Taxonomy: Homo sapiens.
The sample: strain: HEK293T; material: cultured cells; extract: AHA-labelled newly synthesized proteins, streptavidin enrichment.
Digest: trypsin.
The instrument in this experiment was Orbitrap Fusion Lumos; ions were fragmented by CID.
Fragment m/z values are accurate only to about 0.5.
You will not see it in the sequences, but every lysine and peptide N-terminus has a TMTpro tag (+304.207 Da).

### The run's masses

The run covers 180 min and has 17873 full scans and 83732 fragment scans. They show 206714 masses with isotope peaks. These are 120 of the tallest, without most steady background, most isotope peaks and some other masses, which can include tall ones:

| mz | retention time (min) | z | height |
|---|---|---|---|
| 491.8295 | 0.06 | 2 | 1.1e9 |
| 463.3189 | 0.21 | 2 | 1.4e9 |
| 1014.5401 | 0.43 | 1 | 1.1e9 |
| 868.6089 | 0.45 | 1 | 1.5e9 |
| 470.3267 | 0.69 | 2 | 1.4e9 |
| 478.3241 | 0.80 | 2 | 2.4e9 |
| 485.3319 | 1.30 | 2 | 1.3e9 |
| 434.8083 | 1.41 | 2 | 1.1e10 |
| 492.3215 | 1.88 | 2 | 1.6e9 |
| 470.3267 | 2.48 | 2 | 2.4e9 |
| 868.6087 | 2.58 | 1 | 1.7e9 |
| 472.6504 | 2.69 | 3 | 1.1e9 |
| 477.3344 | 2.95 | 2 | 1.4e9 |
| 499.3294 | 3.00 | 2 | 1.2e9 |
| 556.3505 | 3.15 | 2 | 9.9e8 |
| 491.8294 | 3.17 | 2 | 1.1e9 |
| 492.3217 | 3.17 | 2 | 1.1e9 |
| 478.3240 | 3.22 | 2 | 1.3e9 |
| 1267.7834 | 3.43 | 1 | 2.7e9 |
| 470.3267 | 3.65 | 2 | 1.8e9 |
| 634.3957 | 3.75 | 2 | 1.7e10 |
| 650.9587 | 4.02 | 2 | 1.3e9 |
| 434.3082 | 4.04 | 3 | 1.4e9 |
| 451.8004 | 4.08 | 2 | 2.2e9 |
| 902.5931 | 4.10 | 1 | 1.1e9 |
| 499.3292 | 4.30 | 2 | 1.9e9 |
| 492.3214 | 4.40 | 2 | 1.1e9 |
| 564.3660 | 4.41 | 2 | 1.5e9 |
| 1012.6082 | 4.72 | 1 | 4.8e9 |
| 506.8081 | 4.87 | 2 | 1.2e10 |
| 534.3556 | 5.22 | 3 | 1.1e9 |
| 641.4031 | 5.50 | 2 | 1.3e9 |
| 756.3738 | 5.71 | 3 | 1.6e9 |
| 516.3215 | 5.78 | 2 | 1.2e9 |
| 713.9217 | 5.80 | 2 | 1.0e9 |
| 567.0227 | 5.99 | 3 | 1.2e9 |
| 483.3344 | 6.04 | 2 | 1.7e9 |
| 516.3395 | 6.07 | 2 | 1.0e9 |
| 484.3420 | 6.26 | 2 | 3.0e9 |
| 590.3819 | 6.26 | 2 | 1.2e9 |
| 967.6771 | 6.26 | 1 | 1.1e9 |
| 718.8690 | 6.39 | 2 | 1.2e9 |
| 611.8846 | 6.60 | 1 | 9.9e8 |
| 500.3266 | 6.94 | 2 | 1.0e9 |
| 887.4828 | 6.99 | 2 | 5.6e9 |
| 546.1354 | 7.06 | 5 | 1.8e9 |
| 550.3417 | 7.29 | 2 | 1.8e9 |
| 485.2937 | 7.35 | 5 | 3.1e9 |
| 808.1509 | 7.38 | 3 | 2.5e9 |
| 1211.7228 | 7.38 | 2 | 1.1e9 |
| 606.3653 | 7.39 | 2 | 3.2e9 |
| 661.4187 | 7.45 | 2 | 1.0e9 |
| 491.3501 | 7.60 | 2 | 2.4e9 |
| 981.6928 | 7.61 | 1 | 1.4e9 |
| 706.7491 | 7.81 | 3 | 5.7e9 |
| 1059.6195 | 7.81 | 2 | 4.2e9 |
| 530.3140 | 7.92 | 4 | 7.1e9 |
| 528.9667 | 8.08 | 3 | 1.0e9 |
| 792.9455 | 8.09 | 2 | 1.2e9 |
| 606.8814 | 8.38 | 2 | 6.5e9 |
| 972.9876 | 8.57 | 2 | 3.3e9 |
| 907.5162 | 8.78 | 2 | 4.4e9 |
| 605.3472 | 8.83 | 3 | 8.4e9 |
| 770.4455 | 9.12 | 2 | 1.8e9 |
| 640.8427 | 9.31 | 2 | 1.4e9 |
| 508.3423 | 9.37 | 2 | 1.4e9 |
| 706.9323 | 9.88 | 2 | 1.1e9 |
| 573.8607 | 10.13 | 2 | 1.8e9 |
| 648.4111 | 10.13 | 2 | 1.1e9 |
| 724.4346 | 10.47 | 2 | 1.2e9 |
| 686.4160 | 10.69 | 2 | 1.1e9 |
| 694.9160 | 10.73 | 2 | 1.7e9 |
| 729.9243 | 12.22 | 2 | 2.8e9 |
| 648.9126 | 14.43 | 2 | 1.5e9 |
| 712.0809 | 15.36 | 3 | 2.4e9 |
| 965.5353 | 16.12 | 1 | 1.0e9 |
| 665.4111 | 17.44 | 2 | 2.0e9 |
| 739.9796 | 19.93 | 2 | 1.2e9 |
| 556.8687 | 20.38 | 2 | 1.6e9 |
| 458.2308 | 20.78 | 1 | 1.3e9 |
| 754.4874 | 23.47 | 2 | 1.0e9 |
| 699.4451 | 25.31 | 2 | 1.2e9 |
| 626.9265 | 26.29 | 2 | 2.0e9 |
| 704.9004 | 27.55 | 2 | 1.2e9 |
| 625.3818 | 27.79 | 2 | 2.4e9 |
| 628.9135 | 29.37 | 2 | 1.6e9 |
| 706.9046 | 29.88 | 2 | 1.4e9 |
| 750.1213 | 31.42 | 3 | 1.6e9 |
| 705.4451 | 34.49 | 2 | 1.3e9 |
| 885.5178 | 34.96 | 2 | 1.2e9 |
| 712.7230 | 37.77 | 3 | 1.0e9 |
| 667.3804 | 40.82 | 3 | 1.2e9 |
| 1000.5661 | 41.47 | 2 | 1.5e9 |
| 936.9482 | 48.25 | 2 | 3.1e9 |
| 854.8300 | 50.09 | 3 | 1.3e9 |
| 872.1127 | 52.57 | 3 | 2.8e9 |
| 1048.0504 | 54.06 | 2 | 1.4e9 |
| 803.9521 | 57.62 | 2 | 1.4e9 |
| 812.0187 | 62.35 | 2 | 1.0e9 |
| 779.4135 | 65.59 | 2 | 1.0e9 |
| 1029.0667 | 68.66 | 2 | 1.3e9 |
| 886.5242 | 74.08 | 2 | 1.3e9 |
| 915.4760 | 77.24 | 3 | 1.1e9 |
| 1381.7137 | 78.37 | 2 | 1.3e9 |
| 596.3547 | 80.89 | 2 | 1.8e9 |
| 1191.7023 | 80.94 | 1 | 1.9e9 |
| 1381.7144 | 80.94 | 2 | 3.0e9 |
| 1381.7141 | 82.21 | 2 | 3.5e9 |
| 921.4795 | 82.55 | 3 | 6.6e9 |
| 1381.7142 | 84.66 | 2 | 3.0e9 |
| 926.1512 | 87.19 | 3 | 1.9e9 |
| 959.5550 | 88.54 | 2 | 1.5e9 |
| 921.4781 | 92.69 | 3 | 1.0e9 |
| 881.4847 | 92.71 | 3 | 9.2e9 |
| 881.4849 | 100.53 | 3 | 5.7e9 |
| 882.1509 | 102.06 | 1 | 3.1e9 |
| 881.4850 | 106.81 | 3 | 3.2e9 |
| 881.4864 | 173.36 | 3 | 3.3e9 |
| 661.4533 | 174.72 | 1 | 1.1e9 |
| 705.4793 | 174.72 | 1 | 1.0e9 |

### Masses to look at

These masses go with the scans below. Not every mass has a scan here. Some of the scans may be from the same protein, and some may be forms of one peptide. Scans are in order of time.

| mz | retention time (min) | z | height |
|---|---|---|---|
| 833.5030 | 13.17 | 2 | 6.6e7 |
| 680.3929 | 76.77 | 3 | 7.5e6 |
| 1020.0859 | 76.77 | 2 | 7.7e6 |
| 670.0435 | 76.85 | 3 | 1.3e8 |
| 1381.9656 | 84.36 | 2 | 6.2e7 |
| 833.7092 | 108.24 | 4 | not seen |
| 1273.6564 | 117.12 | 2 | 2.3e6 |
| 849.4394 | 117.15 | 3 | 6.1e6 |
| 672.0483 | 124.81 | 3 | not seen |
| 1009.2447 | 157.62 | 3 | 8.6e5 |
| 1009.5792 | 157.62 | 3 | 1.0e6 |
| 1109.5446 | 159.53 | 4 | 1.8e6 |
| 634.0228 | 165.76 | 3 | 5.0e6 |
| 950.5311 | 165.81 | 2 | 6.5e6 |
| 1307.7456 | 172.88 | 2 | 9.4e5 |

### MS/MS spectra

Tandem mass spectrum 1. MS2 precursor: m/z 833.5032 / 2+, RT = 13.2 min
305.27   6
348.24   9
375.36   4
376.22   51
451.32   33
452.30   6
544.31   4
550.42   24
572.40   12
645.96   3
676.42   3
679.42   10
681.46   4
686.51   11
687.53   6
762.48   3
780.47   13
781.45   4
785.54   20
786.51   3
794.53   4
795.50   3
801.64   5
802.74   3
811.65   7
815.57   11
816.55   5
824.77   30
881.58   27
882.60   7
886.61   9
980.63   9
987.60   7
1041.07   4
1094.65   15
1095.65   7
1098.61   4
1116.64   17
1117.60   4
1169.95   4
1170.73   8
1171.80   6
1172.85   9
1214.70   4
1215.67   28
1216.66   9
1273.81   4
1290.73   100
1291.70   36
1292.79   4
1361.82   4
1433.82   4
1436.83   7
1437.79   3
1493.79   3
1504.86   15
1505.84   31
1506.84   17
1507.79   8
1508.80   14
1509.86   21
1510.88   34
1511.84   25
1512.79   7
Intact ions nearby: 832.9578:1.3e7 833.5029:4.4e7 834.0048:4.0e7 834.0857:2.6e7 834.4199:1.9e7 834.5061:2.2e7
Rank 1: no reliable match

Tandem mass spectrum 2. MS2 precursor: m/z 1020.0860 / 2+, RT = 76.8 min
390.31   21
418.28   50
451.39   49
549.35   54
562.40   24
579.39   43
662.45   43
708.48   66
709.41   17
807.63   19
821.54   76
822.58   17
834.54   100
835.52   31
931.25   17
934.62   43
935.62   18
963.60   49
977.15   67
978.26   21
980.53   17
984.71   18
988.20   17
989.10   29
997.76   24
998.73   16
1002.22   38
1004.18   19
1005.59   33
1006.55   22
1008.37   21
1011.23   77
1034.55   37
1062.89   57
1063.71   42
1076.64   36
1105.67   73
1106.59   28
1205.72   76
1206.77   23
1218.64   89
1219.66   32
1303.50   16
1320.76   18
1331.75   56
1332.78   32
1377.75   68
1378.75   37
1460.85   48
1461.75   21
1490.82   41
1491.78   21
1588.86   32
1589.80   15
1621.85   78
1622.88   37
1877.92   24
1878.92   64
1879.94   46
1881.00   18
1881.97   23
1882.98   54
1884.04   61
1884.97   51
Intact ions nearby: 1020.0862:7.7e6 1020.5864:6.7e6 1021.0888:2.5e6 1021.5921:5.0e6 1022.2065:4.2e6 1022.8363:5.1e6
Rank 1: IMLGDEAALLEQK
Confidence: 99%
From: Nuclear pore complex protein Nup85 (NUP85, Q9BW27)
What each peak is:
451.39 → y1
579.39 → y2
708.48 → y3
821.54 → y4
934.62 → y5
1005.59 → y6
1076.64 → y7
1205.72 → y8
1320.76 → y9
1377.75 → y10
1490.82 → y11
1621.85 → y12
418.28 → b1
549.35 → b2
662.45 → b3
834.54 → b5
963.60 → b6
1034.55 → b7
1105.67 → b8
1218.64 → b9
1331.75 → b10
1460.85 → b11
1588.86 → b12
562.40 → y2-NH3
390.31 → a1
1011.23 → p-H2O²⁺
709.41 → y3 isotope
822.58 → y4 isotope
835.52 → b5 isotope
935.62 → y5 isotope
1006.55 → y6 isotope
1106.59 → b8 isotope
1206.77 → y8 isotope
1219.66 → b9 isotope
1332.78 → b10 isotope
1378.75 → y10 isotope
1461.75 → b11 isotope
1491.78 → y11 isotope
1589.80 → b12 isotope
1622.88 → y12 isotope

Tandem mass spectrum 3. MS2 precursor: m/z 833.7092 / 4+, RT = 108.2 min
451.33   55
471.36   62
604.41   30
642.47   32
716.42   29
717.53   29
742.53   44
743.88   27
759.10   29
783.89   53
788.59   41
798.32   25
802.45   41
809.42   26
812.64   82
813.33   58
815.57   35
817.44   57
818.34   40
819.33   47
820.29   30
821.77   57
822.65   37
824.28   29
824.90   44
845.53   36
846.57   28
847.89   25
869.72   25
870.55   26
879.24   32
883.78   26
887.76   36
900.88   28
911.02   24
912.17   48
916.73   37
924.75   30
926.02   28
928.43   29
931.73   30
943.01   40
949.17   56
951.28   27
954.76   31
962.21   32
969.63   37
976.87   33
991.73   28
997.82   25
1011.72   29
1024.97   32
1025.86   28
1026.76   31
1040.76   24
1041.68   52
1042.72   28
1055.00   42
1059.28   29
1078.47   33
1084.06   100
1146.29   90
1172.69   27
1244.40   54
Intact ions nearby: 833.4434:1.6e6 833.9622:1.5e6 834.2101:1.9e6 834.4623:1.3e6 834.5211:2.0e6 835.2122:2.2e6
Rank 1: ELGIQPVPLQTITNENPSGPSLGTIPQAR
Confidence: 90%
From: E3 ubiquitin-protein ligase HERC2 (HERC2, O95714)
What each peak is:
471.36 → y4
742.53 → y7
1146.29 → y22²⁺
1244.40 → y24²⁺
604.41 → b3
845.53 → b5
1041.68 → b7
969.63 → b15²⁺
1026.76 → b16²⁺
1042.72 → b7 isotope

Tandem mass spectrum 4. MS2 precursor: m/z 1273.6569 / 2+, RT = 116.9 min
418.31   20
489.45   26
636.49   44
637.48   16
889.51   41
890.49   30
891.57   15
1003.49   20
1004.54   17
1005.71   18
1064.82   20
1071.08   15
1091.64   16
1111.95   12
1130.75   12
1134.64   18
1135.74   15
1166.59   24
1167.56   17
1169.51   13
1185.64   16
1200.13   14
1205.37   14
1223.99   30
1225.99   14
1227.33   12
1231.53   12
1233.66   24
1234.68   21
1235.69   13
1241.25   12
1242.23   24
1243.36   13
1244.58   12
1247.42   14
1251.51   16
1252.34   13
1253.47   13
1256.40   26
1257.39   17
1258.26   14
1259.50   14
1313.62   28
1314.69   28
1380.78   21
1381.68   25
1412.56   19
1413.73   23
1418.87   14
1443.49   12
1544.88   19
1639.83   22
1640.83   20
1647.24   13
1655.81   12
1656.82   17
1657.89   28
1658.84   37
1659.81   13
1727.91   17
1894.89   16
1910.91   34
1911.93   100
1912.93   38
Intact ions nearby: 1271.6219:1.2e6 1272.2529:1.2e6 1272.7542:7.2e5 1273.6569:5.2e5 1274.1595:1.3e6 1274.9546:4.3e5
Rank 1: IAFPSANEVFYNPVQEFNR
Confidence: 99%
From: tRNA (guanine(26)-N(2))-dimethyltransferase (TRMT1, Q9NXH9)
What each peak is:
889.51 → y7
1003.49 → y8
1166.59 → y9
1313.62 → y10
1655.81 → y13
1910.91 → y16
418.31 → b1
489.45 → b2
636.49 → b3
891.57 → b6
1005.71 → b7
1134.64 → b8
1233.66 → b9
1380.78 → b10
1657.89 → b12
1639.83 → b12-H2O
637.48 → b3 isotope
890.49 → y7 isotope
1135.74 → b8 isotope
1167.56 → y9 isotope
1234.68 → b9 isotope
1314.69 → y10 isotope

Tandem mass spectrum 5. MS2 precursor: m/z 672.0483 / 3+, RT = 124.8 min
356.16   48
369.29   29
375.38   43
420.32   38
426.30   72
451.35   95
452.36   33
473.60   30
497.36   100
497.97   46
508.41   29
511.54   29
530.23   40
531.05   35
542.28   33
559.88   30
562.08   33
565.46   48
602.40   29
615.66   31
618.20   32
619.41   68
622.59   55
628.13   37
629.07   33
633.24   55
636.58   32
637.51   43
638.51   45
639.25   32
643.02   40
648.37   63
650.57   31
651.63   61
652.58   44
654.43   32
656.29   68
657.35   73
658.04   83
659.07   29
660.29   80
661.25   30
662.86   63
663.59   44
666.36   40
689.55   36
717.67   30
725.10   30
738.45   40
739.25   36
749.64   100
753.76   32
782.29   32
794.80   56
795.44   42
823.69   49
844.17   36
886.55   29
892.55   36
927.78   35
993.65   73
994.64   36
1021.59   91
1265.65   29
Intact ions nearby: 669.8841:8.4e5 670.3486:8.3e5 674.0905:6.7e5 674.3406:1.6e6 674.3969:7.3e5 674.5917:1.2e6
Rank 1: FLTPEEPFPLLGPPR
Confidence: 99%
From: Protein FAM199X (FAM199X, Q6PEV8)
What each peak is:
369.29 → y3
426.30 → y4
749.64 → y7
375.38 → y7²⁺
993.65 → y9
497.36 → y9²⁺
562.08 → y10²⁺
782.29 → y14²⁺
565.46 → b2
892.55 → b5
1021.59 → b6
511.54 → b6²⁺
559.88 → b7²⁺
1265.65 → b8
738.45 → b10²⁺
823.69 → b12²⁺
638.51 → a3
994.64 → y9 isotope

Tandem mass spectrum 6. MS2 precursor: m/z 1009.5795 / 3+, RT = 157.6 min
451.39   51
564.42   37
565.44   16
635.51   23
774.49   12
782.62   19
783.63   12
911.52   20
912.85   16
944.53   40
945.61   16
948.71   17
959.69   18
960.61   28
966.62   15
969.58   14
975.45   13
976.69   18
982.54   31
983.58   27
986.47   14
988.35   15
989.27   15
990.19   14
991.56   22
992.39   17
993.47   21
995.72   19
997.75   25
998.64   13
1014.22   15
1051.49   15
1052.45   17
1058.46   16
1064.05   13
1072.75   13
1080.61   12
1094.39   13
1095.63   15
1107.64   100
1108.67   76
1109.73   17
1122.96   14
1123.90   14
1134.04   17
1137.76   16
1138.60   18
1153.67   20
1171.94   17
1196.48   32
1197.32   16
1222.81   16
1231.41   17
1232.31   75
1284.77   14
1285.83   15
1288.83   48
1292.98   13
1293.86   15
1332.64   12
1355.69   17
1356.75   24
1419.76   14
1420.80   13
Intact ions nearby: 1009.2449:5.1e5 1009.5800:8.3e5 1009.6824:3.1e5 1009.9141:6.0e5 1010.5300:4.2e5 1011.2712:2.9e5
Rank 1: QNVQGLYPQSPLLSTIAEFALK via the M+1 peak
Confidence: 15%
Lower-ranked matches: QNVQGLYPQ(deam)SPLLSTIAEFALK (confidence 10%)
From: E3 ubiquitin-protein ligase HERC2 (HERC2, O95714) (or a close relative), if the peptide is right
What each peak is (first sequence):
451.39 → y1
564.42 → y2
635.51 → y3
782.62 → y4
982.54 → y6
1095.63 → y7
774.49 → b4
944.53 → b6
1107.64 → b7
1332.64 → b9
1419.76 → b10
1058.46 → b17²⁺
1122.96 → b18²⁺
1222.81 → b20-H2O²⁺
911.52 → y5 or y14²⁺
1196.48 → b19²⁺ or y8
565.44 → y2 isotope
783.63 → y4 isotope
945.61 → b6 isotope
1108.67 → b7 isotope
1420.80 → b10 isotope

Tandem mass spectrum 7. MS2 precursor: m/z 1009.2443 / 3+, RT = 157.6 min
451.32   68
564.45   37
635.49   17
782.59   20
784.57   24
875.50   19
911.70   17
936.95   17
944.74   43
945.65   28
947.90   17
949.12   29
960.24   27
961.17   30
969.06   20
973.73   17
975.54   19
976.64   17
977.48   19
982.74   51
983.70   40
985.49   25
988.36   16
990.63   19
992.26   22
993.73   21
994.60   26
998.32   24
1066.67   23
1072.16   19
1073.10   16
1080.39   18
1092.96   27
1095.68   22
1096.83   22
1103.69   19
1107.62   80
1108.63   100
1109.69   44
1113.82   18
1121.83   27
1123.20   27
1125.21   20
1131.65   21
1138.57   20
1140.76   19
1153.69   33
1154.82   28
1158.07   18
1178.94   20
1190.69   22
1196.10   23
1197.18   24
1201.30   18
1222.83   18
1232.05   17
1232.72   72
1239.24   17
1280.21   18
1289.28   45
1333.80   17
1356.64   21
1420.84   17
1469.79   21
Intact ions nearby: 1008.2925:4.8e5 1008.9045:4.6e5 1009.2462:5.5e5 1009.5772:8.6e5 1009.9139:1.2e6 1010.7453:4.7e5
Rank 1: QNVQGLYPQSPLLSTIAEFALK
Confidence: 99%
From: E3 ubiquitin-protein ligase HERC2 (HERC2, O95714) (or a close relative)
What each peak is:
451.32 → y1
564.45 → y2
635.49 → y3
782.59 → y4
982.74 → y6
1095.68 → y7
960.24 → y15²⁺
1190.69 → y19²⁺
944.74 → b6
1107.62 → b7
1196.10 → b19²⁺
1113.82 → b18-H2O²⁺
1222.83 → b20-H2O²⁺
911.70 → y5 or y14²⁺
945.65 → b6 isotope
983.70 → y6 isotope

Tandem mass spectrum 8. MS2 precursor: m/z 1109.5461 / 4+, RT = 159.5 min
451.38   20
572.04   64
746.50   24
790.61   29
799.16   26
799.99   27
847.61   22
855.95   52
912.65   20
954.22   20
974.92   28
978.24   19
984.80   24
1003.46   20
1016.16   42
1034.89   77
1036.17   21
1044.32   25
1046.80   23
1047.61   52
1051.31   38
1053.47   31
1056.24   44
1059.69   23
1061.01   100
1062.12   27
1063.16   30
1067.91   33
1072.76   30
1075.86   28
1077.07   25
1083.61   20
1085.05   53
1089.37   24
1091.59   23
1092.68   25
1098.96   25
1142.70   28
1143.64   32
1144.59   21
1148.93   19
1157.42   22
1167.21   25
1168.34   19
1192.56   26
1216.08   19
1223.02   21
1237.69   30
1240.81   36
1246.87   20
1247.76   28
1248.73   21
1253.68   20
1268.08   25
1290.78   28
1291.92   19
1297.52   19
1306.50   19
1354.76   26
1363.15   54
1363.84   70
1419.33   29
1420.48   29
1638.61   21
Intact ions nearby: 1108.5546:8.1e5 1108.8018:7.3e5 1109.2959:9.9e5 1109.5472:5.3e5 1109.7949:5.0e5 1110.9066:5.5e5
Rank 1: unknown

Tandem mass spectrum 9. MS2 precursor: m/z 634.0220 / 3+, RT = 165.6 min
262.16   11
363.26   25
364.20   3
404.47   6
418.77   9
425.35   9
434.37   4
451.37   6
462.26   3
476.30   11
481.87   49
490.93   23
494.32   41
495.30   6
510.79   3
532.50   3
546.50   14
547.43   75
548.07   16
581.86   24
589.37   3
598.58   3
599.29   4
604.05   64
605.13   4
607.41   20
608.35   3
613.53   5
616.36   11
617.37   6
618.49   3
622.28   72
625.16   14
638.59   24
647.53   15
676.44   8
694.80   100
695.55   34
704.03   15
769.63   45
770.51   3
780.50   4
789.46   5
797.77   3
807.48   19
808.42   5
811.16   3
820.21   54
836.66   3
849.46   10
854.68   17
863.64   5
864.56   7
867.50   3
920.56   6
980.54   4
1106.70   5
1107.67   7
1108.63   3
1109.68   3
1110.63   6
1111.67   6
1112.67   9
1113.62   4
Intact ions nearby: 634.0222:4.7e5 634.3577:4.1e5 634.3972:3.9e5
Rank 1: FADAASLLLSLMTSR
Confidence: 99%
From: Nuclear pore complex protein Nup85 (NUP85, Q9BW27)
What each peak is:
262.16 → y2
363.26 → y3
494.32 → y4
607.41 → y5
807.48 → y7
404.47 → y7²⁺
920.56 → y8
780.50 → b5
867.50 → b6
980.54 → b7
490.93 → b7²⁺
547.43 → b8²⁺
604.05 → b9²⁺
647.53 → b10²⁺
704.03 → b11²⁺
769.63 → b12²⁺
820.21 → b13²⁺
863.64 → b14²⁺
476.30 → y4-H2O
589.37 → y5-H2O
676.44 → y6-H2O
789.46 → y7-H2O
849.46 → b6-H2O
481.87 → b7-H2O²⁺
854.68 → b14-H2O²⁺
638.59 → b10-H2O²⁺ or b3
364.20 → y3 isotope
608.35 → y5 isotope
808.42 → y7 isotope

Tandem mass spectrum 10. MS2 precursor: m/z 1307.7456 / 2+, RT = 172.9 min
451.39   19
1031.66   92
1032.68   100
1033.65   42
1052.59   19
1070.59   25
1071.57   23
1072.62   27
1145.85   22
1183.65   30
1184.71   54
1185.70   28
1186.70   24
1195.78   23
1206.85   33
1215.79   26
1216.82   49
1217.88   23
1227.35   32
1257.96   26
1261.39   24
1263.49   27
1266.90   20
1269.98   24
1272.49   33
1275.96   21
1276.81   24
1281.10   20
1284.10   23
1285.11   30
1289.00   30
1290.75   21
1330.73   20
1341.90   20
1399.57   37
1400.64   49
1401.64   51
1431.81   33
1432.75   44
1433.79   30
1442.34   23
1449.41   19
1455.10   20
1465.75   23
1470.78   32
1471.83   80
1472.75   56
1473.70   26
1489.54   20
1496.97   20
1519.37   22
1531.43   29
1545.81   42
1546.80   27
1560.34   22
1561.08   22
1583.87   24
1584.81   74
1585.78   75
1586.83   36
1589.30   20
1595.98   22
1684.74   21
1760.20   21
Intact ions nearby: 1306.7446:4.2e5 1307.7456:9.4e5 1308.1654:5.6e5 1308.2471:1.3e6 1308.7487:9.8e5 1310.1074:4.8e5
Rank 1: SFWMTLLTDALPLLEQK
Confidence: 90%
From: Nuclear pore complex protein Nup85 (NUP85, Q9BW27)
What each peak is:
451.39 → y1
1031.66 → y6
1215.79 → y8
1330.73 → y9
1431.81 → y10
1070.59 → b6
1183.65 → b7
1470.78 → b10
1583.87 → b11
1052.59 → b6-H2O

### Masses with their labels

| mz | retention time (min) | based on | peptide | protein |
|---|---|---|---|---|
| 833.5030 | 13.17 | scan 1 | unlabelled | - |
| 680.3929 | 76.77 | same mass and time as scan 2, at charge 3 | IMLGDEAALLEQK | NUP85 |
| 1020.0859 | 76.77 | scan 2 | IMLGDEAALLEQK | NUP85 |
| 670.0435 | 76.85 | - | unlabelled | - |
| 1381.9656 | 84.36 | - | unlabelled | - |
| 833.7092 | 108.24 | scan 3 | ELGIQPVPLQTITNENPSGPSLGTIPQAR | HERC2 |
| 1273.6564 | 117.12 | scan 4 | IAFPSANEVFYNPVQEFNR | TRMT1 |
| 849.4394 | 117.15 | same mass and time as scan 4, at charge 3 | IAFPSANEVFYNPVQEFNR | TRMT1 |
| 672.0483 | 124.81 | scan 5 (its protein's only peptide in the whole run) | FLTPEEPFPLLGPPR | FAM199X (rests on one peptide) |
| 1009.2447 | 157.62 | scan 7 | QNVQGLYPQSPLLSTIAEFALK | HERC2 (or a close relative) |
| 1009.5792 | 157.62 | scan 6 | QNVQGLYPQSPLLSTIAEFALK via the M+1 peak (only a guess) | HERC2 (or a close relative), if the peptide is right |
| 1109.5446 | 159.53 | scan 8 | unlabelled | - |
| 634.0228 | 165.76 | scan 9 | FADAASLLLSLMTSR | NUP85 |
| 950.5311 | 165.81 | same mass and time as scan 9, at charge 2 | FADAASLLLSLMTSR | NUP85 |
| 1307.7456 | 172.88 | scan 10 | SFWMTLLTDALPLLEQK | NUP85 |

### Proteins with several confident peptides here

- Scans 2, 9 and 10: 3 peptides of Nuclear pore complex protein Nup85 (NUP85, Q9BW27). These scans cover residues 286-298, 553-567 and 572-588 of its 656 residues.
- Scans 3 and 7: 2 peptides of E3 ubiquitin-protein ligase HERC2 (HERC2, O95714). These scans cover residues 1624-1645 and 1756-1784 of its 4834 residues. 1 of the peptides could also come from a close relative. Scan 6 may belong here too.